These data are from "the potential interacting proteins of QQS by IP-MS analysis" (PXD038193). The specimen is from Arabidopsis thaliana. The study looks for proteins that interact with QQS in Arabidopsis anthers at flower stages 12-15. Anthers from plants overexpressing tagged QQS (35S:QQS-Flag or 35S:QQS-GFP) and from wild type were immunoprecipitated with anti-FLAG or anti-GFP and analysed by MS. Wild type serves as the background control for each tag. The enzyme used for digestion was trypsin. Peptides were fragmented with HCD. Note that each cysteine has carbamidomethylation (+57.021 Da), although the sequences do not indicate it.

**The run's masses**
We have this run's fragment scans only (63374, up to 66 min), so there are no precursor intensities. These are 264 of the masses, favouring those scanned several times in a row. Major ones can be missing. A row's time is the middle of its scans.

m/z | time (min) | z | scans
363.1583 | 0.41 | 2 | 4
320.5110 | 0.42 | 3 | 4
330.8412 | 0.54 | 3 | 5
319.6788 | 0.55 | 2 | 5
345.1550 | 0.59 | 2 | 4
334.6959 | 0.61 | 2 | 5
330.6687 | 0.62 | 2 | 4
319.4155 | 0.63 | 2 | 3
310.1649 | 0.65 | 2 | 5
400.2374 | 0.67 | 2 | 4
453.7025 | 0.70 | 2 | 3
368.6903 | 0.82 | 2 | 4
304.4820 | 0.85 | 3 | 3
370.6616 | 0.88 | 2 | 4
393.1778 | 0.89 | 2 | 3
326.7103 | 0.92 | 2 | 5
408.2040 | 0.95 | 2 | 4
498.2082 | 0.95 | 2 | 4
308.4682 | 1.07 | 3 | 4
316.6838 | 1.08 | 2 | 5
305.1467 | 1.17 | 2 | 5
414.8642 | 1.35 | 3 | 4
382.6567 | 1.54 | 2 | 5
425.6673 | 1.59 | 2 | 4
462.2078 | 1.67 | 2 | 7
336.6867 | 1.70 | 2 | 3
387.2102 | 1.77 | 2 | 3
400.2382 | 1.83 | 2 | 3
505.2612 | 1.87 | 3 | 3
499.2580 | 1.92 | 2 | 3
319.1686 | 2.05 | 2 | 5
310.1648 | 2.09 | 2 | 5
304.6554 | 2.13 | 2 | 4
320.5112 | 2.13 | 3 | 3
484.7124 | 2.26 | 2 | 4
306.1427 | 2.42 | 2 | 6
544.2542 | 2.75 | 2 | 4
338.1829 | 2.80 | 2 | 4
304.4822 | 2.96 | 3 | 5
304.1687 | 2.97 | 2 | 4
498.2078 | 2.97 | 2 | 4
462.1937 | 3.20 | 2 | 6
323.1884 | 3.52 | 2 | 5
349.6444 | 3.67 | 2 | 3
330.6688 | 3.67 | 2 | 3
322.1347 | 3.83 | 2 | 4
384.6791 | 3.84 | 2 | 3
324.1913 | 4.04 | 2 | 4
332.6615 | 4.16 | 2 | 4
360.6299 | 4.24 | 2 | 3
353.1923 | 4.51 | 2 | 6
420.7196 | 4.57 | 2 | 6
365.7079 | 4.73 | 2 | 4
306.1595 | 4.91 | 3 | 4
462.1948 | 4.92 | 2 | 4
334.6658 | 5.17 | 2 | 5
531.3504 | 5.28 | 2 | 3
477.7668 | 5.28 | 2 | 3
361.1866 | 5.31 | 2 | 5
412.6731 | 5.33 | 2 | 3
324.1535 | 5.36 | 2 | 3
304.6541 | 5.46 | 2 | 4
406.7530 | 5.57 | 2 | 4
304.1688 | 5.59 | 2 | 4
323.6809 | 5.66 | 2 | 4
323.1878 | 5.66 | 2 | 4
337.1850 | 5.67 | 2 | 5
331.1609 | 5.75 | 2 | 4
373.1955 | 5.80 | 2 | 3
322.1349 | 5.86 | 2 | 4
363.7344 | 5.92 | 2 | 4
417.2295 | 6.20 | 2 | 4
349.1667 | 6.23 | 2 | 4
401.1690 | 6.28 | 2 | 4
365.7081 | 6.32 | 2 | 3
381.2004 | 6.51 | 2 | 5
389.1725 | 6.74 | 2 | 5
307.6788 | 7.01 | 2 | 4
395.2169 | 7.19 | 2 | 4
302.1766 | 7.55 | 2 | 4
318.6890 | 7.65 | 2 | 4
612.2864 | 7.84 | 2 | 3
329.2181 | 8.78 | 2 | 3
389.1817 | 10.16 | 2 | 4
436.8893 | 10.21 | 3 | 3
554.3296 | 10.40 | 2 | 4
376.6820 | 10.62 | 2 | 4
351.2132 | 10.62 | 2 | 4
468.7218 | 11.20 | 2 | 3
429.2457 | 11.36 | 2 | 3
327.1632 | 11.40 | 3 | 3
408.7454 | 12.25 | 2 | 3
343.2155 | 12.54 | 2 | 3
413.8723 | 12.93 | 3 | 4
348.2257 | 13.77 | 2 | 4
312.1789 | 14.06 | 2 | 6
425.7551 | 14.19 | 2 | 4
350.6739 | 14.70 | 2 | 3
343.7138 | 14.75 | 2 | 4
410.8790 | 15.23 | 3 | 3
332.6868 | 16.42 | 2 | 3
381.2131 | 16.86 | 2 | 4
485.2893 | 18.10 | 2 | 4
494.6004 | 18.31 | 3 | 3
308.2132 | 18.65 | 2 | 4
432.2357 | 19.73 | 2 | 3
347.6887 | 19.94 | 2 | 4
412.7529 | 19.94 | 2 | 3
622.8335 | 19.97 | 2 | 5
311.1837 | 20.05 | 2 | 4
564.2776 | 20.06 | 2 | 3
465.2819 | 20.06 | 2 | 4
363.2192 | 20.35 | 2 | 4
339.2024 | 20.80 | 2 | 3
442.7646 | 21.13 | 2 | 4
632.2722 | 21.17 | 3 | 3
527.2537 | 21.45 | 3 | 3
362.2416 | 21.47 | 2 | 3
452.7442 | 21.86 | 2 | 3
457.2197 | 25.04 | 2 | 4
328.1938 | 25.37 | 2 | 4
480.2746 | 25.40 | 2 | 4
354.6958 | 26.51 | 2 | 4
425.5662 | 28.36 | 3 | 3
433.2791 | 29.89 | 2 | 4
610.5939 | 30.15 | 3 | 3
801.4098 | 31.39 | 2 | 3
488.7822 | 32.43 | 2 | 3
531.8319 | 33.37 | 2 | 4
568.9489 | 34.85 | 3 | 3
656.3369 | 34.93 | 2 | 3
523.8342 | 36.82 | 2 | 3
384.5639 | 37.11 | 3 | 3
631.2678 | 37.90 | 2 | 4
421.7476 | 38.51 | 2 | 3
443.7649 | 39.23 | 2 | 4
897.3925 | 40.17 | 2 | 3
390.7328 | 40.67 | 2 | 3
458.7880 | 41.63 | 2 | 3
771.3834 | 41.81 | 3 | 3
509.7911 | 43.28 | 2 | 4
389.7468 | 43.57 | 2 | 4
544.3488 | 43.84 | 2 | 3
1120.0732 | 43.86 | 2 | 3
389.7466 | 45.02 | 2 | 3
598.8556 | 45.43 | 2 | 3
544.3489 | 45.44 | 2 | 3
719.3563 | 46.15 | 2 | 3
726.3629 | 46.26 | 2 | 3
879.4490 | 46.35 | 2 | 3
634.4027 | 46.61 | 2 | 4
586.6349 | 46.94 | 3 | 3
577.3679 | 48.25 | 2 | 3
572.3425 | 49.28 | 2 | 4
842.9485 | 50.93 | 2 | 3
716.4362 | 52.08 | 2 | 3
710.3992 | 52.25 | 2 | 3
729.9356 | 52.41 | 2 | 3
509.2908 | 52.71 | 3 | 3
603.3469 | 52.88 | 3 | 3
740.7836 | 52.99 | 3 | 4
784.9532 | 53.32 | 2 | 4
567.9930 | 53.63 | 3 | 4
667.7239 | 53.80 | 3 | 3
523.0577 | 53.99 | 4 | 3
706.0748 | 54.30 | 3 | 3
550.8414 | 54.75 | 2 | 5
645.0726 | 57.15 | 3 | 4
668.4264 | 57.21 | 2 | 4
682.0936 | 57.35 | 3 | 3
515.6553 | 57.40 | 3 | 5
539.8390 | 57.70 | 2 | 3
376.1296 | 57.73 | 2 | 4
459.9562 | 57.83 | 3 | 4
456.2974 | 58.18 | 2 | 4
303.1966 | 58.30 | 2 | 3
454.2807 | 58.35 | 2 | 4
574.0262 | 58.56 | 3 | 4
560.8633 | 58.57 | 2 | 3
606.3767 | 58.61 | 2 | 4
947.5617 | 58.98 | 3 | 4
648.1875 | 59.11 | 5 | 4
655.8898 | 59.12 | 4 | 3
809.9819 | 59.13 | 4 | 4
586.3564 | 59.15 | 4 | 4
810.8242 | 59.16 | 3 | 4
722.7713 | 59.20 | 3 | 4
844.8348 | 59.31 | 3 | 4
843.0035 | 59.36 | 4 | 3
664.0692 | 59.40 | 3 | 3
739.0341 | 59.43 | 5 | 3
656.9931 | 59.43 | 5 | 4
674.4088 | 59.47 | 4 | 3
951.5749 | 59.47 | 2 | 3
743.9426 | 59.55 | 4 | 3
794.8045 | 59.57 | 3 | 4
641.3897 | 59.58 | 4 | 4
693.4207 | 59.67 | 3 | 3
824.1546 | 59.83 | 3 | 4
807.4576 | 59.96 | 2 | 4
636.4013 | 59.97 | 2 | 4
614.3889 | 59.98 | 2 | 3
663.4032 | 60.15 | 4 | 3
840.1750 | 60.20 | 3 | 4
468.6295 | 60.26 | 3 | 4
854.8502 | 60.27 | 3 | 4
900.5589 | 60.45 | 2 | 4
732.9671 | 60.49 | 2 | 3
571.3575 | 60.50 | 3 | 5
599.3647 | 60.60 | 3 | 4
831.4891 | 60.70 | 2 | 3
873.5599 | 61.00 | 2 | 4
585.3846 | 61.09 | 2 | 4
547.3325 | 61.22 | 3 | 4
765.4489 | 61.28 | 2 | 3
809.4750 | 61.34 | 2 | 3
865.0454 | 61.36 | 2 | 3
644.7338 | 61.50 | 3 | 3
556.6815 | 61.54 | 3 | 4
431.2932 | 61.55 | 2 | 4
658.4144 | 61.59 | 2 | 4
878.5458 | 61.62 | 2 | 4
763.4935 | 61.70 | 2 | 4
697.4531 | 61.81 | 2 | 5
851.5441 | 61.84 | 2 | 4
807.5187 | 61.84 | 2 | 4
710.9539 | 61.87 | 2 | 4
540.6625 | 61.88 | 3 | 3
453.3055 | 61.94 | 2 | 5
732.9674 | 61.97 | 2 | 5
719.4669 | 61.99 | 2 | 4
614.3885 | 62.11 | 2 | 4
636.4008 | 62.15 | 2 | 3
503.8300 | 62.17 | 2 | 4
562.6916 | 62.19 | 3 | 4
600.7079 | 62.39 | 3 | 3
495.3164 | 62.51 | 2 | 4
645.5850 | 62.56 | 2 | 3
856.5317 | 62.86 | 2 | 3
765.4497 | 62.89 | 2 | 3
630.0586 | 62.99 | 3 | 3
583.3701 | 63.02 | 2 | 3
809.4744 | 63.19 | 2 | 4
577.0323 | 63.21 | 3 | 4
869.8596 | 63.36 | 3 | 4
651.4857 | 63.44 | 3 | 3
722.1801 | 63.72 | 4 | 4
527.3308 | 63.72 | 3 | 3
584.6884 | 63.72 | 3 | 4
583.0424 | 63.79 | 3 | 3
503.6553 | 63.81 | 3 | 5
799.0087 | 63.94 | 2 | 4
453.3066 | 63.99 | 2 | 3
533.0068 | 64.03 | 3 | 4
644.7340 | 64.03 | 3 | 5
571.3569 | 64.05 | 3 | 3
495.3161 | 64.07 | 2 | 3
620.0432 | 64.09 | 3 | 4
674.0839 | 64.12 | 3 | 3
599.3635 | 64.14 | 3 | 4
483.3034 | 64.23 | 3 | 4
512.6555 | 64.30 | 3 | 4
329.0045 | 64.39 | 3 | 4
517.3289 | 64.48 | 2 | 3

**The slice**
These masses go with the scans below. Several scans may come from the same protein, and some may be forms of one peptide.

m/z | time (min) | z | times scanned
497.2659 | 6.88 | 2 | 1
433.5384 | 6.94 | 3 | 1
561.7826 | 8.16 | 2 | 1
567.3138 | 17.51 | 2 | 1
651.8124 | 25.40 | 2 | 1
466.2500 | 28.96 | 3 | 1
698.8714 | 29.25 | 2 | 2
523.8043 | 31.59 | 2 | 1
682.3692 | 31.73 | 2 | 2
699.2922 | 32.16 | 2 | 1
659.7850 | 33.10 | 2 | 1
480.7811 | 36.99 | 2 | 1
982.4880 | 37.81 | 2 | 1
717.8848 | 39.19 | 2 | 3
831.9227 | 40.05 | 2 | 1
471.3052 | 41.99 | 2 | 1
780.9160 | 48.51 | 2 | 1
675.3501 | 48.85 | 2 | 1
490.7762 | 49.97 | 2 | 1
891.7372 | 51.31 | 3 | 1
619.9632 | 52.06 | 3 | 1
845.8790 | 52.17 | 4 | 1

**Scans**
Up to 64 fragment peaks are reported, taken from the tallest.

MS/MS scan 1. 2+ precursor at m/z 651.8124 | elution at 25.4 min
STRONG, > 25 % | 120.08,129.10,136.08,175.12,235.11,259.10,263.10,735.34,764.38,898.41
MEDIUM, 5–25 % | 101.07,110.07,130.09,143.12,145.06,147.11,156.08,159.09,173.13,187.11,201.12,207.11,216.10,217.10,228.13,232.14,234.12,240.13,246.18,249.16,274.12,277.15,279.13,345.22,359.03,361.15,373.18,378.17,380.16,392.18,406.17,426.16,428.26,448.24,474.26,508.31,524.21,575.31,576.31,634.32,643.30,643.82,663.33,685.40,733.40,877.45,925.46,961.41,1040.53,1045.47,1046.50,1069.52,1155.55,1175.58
Best match: FDYLTSQSDVK (99%)
Source protein: hypothetical protein (AT9943_LOCUS12166, A0A7G2ENS5)
What each peak is: imm. Q 101.07, imm. F 120.08, y1-H2O 129.10, y1-NH3 130.09, imm. Y 136.08, y1 147.11, int. SQ 216.10, a2 235.11, y2 246.18, int. YL-CO 249.16, b2 263.10, int. YL 277.15, int. DYL 392.18, b3 426.16, y4 448.24, y5 576.31, parent-NH3 2+ 643.30, y6 663.33, y7 764.38, y8 877.45, y9 1040.53, y10 1155.55

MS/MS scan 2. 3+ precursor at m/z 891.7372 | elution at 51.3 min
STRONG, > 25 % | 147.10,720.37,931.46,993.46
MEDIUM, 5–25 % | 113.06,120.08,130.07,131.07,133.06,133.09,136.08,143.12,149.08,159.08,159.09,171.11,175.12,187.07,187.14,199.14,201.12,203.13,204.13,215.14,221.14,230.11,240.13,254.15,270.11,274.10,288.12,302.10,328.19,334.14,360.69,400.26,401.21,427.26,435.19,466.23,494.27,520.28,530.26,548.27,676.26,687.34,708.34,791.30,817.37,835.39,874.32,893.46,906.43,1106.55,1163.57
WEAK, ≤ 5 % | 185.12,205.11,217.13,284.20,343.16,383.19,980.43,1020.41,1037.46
Best match: LTGEFPGDYGWDTAGLSADPETFAR (99%)
Source protein: Chlorophyll a-b binding protein 2, chloroplastic (LHCB1.1, P0CJ48) (or a close relative)
What each peak is: imm. F 120.08, imm. Y 136.08, int. GL-CO 143.12, int. TG 159.08, imm. W 159.09, int. GL 171.11, y1 175.12, int. GE 187.07, a2 187.14, int. LS 201.12, b2 215.14, int. TAG 230.11, b3-H2O 254.15, int. PGD 270.11, int. SAD 274.10, int. TGE 288.12, int. GEF 334.14, y6 2+ 360.69, b4-H2O 383.19, int. TGEF 435.19, y4 494.27, a5 520.28, b5-H2O 530.26, b5 548.27, y6 720.37, b8 817.37, y7 835.39, y8 906.43, b9 980.43, y9 993.46, b10 1037.46, y10 1106.55, y11 1163.57

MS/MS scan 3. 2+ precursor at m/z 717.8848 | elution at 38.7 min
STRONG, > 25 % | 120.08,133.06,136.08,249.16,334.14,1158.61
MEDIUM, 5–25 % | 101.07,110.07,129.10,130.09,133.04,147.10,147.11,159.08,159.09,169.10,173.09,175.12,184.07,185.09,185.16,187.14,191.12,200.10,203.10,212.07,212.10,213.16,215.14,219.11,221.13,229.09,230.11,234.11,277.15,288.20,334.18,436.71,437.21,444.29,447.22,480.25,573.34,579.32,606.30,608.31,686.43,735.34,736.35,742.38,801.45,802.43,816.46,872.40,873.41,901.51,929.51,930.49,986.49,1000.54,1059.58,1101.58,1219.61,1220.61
Best match: LYGTAQDIEGVIR (99%)
Source protein: Alpha-glucan water dikinase 1, chloroplastic (GWD1, Q9SAC6)
What each peak is: imm. Q 101.07, imm. Y 136.08, y1 175.12, int. GTA-H2O 212.10, int. GTA 230.11, a2 249.16, b2 277.15, y2 288.20, b3 334.18, y4 444.29, y5 573.34, y6 686.43, y7 801.45, y8 929.51, y9 1000.54, y10 1101.58, y11 1158.61

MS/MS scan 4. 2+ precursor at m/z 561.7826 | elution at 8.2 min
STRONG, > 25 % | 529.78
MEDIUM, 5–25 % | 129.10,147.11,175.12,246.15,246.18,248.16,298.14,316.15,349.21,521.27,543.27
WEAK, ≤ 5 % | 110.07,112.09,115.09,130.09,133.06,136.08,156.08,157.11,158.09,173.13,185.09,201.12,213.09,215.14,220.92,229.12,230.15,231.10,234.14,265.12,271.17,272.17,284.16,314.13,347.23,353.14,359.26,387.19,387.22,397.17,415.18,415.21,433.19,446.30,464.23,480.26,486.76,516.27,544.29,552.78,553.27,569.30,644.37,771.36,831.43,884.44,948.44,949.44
Best match: REEM(ox)SSVLR (60%)
Source protein: Large ribosomal subunit protein eL36x (RPL36C, Q9LZ57) (or a close relative), if the peptide is right
What each peak is: imm. R-NH3 112.09, y1-H2O 157.11, y1-NH3 158.09, y1 175.12, y2-NH3 271.17, y5-H2O 2+ 272.17, parent-CH4SO 2+ 529.78, parent-H2O 2+ 552.78, parent-NH3 2+ 553.27, y6-CH4SO 644.37, b8-CH4SO 884.44, b8 948.44, y8-NH3 949.44

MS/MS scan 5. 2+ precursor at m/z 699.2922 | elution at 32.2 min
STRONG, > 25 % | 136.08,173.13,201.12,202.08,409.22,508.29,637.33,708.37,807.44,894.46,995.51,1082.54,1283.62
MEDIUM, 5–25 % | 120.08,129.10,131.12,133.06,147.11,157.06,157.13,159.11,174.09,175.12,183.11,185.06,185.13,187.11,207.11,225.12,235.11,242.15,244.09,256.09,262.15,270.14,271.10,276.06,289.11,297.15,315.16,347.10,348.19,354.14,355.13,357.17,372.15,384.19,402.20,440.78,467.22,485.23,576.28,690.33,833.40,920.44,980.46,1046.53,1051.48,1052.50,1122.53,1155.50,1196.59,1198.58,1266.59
Best match: DCAMLVMDEADK (90%)
Source protein: DEAD-box ATP-dependent RNA helicase 6 (RH6, Q94BV4) (or a close relative)
What each peak is: y1-H2O 129.10, y1 147.11, b2 276.06, y3-H2O 315.16, b3 347.10, y8 920.44, y9 1051.48

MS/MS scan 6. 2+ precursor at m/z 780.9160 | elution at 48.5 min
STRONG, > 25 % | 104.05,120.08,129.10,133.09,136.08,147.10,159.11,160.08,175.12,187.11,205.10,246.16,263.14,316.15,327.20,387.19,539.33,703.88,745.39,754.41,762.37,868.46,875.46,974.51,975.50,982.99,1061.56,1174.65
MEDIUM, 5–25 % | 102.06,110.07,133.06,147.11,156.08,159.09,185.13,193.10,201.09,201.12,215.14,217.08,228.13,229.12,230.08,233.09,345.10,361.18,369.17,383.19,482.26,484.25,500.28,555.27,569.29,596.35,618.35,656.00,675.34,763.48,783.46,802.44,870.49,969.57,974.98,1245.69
Best match: SVEALSVLSNSIDAR (99%)
Source protein: Agmatine deiminase (AIH, Q8GWW7)
What each peak is: imm. E 102.06, a2 159.11, y1 175.12, int. AL 185.13, b2 187.11, int. EA 201.09, int. LS 201.12, int. VE 229.12, y2 246.16, b3 316.15, y3 361.18, b4-H2O 369.17, b4 387.19, b5-H2O 482.26, b5 500.28, b6-H2O 569.29, y6 675.34, y7 762.37, y8 875.46, y9 974.51, y10 1061.56, y11 1174.65, y12 1245.69

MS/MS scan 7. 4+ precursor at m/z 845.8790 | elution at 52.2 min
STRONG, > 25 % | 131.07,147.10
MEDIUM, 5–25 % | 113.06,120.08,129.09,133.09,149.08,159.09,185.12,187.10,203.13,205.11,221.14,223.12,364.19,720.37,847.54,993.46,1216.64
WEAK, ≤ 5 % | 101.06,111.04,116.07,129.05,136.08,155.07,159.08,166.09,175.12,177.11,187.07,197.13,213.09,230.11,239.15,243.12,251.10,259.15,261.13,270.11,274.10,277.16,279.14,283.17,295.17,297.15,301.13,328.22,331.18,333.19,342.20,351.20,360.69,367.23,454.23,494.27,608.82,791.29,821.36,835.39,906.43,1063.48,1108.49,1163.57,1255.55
Against scan 2, the neutral mass is about 707.30 Da heavier. Recurring here: scan 2's y1, y4, y6, y6 2+, y7, y8, y9 and y11. Shifted by that mass: scan 2's b5 to 1255.55 (b12 here).
Best match: SGESPSYLTGEFPGDYGWDTAGLSADPETFAR (90%)
Source protein: Chlorophyll a-b binding protein 2, chloroplastic (LHCB1.1, P0CJ48) (or a close relative)
What each peak is: imm. F 120.08, imm. Y 136.08, imm. W 159.09, y1 175.12, b3 274.10, y6 2+ 360.69, y4 494.27, y6 720.37, b8 821.36, y7 835.39, y8 906.43, y9 993.46, y20 2+ 1063.48, b11 1108.49, y11 1163.57, b12 1255.55

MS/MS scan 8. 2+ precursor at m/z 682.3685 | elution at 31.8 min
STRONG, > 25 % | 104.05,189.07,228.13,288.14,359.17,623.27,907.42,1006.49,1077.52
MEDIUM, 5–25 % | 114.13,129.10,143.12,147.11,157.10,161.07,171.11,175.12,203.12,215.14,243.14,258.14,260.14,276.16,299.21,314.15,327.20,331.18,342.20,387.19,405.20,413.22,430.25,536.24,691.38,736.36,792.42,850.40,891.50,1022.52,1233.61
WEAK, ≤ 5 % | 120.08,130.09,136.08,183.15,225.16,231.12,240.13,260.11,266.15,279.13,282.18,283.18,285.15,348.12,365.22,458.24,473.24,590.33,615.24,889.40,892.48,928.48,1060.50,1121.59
Best match: IEVMVTTGGTSLR (90%)
Source protein: DEAD-box ATP-dependent RNA helicase 6 (RH6, Q94BV4)
What each peak is: imm. M 104.05, y1 175.12, a2 215.14, b2 243.14, b3 342.20, b4 473.24, y6 590.33, y7 691.38, y8 792.42, y9 891.50, y10 1022.52, y11 1121.59, y12-NH3 1233.61

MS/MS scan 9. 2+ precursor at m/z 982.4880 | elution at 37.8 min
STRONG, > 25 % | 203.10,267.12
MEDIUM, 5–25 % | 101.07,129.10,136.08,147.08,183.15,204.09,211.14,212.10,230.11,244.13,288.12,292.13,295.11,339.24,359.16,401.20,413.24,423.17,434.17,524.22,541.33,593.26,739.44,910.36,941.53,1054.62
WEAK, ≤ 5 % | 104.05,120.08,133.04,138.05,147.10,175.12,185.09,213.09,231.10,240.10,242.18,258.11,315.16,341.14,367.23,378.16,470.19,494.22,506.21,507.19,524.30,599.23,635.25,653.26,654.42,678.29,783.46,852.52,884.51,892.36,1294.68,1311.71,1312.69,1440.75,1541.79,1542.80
Best match: MYQTEQELGTEIKPIPS (99%)
Source protein: DEAD-box ATP-dependent RNA helicase 6 (RH6, Q94BV4) (or a close relative)
What each peak is: imm. Q 101.07, imm. M 104.05, imm. Y 136.08, int. PI-CO 183.15, y2-H2O 185.09, y2 203.10, int. PI 211.14, int. QT-H2O 212.10, int. TE-H2O 213.09, int. QT 230.11, int. TE 231.10, int. EQ-H2O 240.10, int. IK 242.18, int. EQ 258.11, a2 267.12, int. GTE 288.12, int. YQ 292.13, b2 295.11, int. IKP 339.24, int. QTE-H2O 341.14, int. QTE 359.16, int. ELGT 401.20, y4 413.24, b3 423.17, b4-H2O 506.21, b4-NH3 507.19, b4 524.22, y5-NH3 524.30, y5 541.33, b5-H2O 635.25, b5 653.26, y6 654.42, y7 783.46, y8 884.51, b7 910.36, y9 941.53, y10 1054.62, y12-NH3 1294.68, y12 1311.71, y13 1440.75, y14 1541.79, y14 M+1 1542.80

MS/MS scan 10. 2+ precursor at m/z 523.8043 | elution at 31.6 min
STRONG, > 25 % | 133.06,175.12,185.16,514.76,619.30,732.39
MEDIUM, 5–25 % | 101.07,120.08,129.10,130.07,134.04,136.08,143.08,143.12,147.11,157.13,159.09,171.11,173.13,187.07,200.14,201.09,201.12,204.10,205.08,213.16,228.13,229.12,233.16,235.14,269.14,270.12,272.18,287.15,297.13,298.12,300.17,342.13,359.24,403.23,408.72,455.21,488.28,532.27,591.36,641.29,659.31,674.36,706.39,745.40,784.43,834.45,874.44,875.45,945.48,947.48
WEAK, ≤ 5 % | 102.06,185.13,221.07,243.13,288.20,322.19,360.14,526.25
Best match: IVQDGLVFR (99%)
Source protein: Palmitoyl-acyl carrier protein thioesterase, chloroplastic (FATB, Q9SJE2)
What each peak is: imm. Q 101.07, imm. F 120.08, y1 175.12, a2 185.16, b2 213.16, y2 322.19, y7-H2O 2+ 408.72, y5 591.36, y6 706.39, y7 834.45

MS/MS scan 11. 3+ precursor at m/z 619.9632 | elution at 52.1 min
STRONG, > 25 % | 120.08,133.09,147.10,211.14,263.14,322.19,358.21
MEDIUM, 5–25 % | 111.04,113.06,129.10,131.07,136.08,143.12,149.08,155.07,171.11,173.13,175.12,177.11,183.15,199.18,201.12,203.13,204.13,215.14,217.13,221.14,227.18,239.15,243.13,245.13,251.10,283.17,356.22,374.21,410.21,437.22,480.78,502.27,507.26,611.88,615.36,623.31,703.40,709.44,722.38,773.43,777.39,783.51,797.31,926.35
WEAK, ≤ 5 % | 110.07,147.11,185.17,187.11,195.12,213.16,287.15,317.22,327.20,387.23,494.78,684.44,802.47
Best match: DYEDGLEYAVAESVIGK (90%)
Source protein: Signal recognition particle 43 kDa protein, chloroplastic (CAO, O22265)
What each peak is: y1-H2O 129.10, imm. Y 136.08, y1 147.11, y2-NH3 187.11, y2 204.13, a2 251.10, y3 317.22, y7 703.40, y8 802.47

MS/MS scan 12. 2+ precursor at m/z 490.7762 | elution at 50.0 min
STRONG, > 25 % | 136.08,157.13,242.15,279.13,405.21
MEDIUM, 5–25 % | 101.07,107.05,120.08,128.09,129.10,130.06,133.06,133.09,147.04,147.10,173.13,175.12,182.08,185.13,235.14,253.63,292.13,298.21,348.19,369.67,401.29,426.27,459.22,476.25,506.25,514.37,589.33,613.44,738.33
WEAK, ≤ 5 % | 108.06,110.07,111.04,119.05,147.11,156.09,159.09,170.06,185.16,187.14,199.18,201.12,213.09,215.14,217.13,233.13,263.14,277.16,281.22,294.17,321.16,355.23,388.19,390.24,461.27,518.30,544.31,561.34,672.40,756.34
Best match: AIIQYLPY (98%)
Source protein: NAD(P)H-quinone oxidoreductase subunit H, chloroplastic (ndhH, P56753)
What each peak is: imm. Q 101.07, imm. Y 136.08, a2 157.13, y1 182.08, b2 185.13, y2 279.13, b3 298.21, int. IIQ 355.23, int. IQY 405.21, b4 426.27, int. IIQY 518.30, a5 561.34, b5 589.33

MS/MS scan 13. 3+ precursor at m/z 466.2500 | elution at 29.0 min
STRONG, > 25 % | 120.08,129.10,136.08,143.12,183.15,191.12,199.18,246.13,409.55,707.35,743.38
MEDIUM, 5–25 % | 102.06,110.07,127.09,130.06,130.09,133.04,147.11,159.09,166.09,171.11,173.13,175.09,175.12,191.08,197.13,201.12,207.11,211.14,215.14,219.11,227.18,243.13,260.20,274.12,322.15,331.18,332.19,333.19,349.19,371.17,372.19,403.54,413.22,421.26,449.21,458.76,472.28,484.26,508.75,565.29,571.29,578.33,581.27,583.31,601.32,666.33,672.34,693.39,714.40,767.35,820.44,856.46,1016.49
Best match: GIPICIATGTHTR (99%)
Source protein: (DL)-glycerol-3-phosphatase 1, mitochondrial (GPP1, F4JTE7)
What each peak is: imm. H 110.07, imm. C(cam) 133.04, a2 143.12, b2 171.11, y1 175.12, y3 2+ 207.11, int. PIC 371.17, y7 2+ 372.19, y11 3+ 409.55, y3 413.22, int. IPIC 484.26, y9 2+ 508.75, y10 2+ 565.29, y5 571.29, y6 672.34, y7 743.38, y8 856.46, y9 1016.49

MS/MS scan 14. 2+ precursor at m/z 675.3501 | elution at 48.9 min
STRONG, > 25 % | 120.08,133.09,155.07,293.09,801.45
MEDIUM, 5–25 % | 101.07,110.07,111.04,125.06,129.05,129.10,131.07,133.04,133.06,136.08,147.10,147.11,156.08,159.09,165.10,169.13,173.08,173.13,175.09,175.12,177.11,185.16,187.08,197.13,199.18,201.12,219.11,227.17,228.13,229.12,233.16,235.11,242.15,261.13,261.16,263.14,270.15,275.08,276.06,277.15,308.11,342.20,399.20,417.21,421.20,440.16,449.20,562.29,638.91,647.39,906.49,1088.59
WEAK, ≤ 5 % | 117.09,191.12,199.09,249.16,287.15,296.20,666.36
Best match: LQINQSIIFCN (70%)
Source protein: DEAD-box ATP-dependent RNA helicase 6 (RH6, Q94BV4) (or a close relative), if the peptide is right
What each peak is: imm. Q 101.07, imm. F 120.08, imm. C(cam) 133.04, y1 133.06, b2 242.15, y2-H2O 275.08, y2-NH3 276.06, y2 293.09, y3 440.16, b6-H2O 666.36

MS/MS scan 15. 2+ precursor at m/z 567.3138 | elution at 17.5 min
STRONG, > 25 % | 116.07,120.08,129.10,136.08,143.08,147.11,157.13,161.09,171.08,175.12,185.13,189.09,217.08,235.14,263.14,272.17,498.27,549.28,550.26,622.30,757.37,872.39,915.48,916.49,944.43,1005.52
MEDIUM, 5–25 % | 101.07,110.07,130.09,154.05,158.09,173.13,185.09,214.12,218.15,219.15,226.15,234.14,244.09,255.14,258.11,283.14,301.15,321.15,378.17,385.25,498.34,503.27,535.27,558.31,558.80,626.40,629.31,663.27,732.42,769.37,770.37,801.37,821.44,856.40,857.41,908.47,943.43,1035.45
Best match: KPSPTFELSK (99%)
Source protein: NAD(P)H-quinone oxidoreductase subunit H, chloroplastic (ndhH, P56753)
What each peak is: imm. F 120.08, y1-H2O 129.10, y1-NH3 130.09, y1 147.11, b2 226.15, y2 234.14, y9 2+ 503.27, parent-H2O 2+ 558.31, parent-NH3 2+ 558.80, b7-NH3 770.37, y7 821.44, y8 908.47, y9 1005.52

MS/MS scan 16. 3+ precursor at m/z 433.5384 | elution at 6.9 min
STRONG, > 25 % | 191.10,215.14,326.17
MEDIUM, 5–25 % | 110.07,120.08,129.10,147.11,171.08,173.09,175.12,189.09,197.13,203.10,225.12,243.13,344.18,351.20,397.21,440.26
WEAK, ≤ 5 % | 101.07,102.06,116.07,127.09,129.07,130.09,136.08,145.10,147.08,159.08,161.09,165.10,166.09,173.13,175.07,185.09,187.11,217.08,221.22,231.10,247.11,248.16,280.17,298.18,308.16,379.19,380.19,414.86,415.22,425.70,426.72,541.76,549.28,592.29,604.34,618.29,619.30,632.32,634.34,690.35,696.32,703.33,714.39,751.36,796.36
Best match: TDTETSSHPAPR (90%)
Source protein: Palmitoyl-acyl carrier protein thioesterase, chloroplastic (FATB, Q9SJE2)
What each peak is: imm. E 102.06, imm. H 110.07, y1 175.12, a2 189.09, b2 217.08, y8 2+ 426.72, y4 440.26, y10 2+ 541.76

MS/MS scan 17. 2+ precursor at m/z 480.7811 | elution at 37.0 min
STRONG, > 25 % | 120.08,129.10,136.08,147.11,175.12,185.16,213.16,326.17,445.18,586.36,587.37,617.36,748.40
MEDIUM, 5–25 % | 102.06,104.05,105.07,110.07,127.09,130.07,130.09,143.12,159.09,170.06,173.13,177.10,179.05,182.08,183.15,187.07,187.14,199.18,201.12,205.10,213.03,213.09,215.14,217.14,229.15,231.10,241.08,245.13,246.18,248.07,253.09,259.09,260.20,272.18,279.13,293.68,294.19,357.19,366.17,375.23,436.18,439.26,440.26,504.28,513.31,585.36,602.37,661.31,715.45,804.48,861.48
Best match: VIMLELSR (99%)
Source protein: NAD(P)H-quinone oxidoreductase subunit H, chloroplastic (ndhH, P56753)
What each peak is: imm. E 102.06, imm. M 104.05, y1 175.12, a2 185.16, b2 213.16, y3 375.23, y4 504.28, y5 617.36, y6 748.40, y7 861.48

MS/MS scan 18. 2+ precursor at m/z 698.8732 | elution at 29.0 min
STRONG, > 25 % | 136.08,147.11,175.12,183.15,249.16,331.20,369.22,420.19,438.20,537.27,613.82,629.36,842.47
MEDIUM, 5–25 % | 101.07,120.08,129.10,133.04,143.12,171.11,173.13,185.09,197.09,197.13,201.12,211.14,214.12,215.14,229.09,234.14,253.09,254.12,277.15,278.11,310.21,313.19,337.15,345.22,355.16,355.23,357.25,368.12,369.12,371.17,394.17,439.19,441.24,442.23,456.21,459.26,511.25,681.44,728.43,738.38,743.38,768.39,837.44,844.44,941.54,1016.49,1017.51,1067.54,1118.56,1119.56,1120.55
Same neutral mass as scan 13, in a different charge state and at about the same time. Recurring here: scan 13's b2, y1, y7 and y9.
Best match: GIPICIATGTHTR (65%)
Source protein: (DL)-glycerol-3-phosphatase 1, mitochondrial (GPP1, F4JTE7), if the peptide is right
What each peak is: imm. C(cam) 133.04, a2 143.12, b2 171.11, y1 175.12, y11 2+ 613.82, y7 743.38, y9 1016.49

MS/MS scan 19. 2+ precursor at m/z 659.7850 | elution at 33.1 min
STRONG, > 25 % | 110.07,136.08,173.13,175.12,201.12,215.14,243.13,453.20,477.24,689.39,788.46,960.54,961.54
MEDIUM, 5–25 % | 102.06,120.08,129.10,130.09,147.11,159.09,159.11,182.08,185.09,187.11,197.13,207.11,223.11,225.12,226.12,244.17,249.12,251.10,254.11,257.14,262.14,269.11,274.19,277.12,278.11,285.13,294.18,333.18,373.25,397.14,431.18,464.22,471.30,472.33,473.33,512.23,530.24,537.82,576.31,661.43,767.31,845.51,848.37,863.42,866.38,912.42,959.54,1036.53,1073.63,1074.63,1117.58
Best match: DGHSPSWVPSSY (80%)
Source protein: Signal recognition particle 43 kDa protein, chloroplastic (CAO, O22265), if the peptide is right
What each peak is: imm. H 110.07, imm. Y 136.08, imm. W 159.09, y1 182.08, y2-H2O 251.10, y2 269.11, b4 397.14, y4 453.20, b7 767.31, b8-H2O 848.37, b8 866.38

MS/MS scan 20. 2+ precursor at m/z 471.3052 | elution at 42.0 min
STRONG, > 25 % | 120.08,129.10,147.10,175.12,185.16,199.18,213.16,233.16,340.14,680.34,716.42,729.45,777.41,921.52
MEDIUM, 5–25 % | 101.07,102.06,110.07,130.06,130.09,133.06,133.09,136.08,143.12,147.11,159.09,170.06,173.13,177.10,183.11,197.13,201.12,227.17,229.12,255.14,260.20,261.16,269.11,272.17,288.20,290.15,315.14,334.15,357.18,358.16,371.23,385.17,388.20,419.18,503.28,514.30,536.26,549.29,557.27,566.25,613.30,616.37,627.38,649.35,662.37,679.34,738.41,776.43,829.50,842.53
Best match: LVILDQLK (75%); or VLLLDQLK (5%)
Different peptides fit this precursor.
What each peak is for the first candidate: imm. Q 101.07, y1-H2O 129.10, y1-NH3 130.09, y1 147.11, a2 185.16, b2 213.16, y2 260.20, int. LDQ 357.18, y3-NH3 371.23, y4 503.28, y5 616.37, y6 729.45
Apparently also in the isolation window: MHAPVLVLSDSLK [z=3] - b2 269.11, b3 340.14, b5 536.26, y5 549.29, b6 649.35, y6 662.37

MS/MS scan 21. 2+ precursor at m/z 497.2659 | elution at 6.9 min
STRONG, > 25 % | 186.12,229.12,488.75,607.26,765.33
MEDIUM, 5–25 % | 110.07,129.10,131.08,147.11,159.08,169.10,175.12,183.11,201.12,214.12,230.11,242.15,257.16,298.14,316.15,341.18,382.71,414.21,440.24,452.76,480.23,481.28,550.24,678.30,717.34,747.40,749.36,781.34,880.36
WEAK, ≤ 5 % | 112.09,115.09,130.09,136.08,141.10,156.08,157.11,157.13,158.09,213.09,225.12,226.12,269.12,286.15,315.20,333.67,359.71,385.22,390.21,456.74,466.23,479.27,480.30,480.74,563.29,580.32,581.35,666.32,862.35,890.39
Best match: no peptide assigned

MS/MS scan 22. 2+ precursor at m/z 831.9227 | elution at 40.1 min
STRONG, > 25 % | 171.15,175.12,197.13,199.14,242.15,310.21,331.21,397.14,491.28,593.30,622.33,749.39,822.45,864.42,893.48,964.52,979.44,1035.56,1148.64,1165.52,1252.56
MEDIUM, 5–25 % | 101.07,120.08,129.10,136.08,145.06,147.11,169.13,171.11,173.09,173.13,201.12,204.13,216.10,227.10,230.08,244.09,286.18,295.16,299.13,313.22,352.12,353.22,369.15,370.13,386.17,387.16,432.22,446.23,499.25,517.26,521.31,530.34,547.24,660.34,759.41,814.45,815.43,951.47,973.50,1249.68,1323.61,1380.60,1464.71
Best match: VVGGETFDVVLDNNGK (90%)
Source protein: Chloroplast stem-loop binding protein of 41 kDa a, chloroplastic (CSP41A, Q9LYA9)
What each peak is: imm. F 120.08, y1-H2O 129.10, y1 147.11, a2 171.15, b2 199.14, y2 204.13, y4 432.22, y5 547.24, y6 660.34, y7 759.41, y9 973.50, y14 1464.71

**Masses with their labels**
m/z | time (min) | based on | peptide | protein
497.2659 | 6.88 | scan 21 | not assigned | -
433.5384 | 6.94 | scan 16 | TDTETSSHPAPR | FATB
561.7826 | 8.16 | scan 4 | REEM(ox)SSVLR (uncertain) | RPL36C (or a close relative), if the peptide is right
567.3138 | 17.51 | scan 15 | KPSPTFELSK | ndhH
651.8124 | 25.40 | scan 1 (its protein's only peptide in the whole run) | FDYLTSQSDVK | hypothetical protein (A0A7G2ENS5) (rests on one peptide)
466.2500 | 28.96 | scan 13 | GIPICIATGTHTR | GPP1
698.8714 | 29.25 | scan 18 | GIPICIATGTHTR (uncertain) | GPP1, if the peptide is right
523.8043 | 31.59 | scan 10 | IVQDGLVFR | FATB
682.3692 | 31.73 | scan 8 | IEVMVTTGGTSLR | RH6
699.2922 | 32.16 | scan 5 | DCAMLVMDEADK | RH6 (or a close relative)
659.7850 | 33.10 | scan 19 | DGHSPSWVPSSY (uncertain) | CAO, if the peptide is right
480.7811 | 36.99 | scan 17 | VIMLELSR | ndhH
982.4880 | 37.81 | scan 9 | MYQTEQELGTEIKPIPS | RH6 (or a close relative)
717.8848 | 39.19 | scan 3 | LYGTAQDIEGVIR | GWD1
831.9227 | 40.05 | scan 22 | VVGGETFDVVLDNNGK | CSP41A
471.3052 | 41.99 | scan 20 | LVILDQLK (uncertain) | -
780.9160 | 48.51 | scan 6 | SVEALSVLSNSIDAR | AIH
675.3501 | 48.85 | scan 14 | LQINQSIIFCN (uncertain) | RH6 (or a close relative), if the peptide is right
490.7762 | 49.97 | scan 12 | AIIQYLPY | ndhH
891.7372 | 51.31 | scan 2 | LTGEFPGDYGWDTAGLSADPETFAR | LHCB1.1 (or a close relative)
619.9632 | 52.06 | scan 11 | DYEDGLEYAVAESVIGK | CAO
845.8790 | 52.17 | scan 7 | SGESPSYLTGEFPGDYGWDTAGLSADPETFAR | LHCB1.1 (or a close relative)

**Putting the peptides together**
- Scans 2 and 7: 2 peptides of Chlorophyll a-b binding protein 2, chloroplastic (LHCB1.1, P0CJ48). These scans cover residues 63-94 of its 267 residues. Each could also come from a close relative.
- Scans 5, 8 and 9: 3 peptides of DEAD-box ATP-dependent RNA helicase 6 (RH6, Q94BV4). These scans cover residues 251-263, 296-307 and 503-519 of its 528 residues. 2 of the peptides could also come from a close relative. Scan 14 may belong here too.
- Scans 10 and 16: 2 peptides of Palmitoyl-acyl carrier protein thioesterase, chloroplastic (FATB, Q9SJE2). These scans cover residues 72-83 and 132-140 of its 412 residues.
- Scans 12, 15 and 17: 3 peptides of NAD(P)H-quinone oxidoreductase subunit H, chloroplastic (ndhH, P56753). These scans cover residues 59-66, 103-110 and 314-323 of its 393 residues.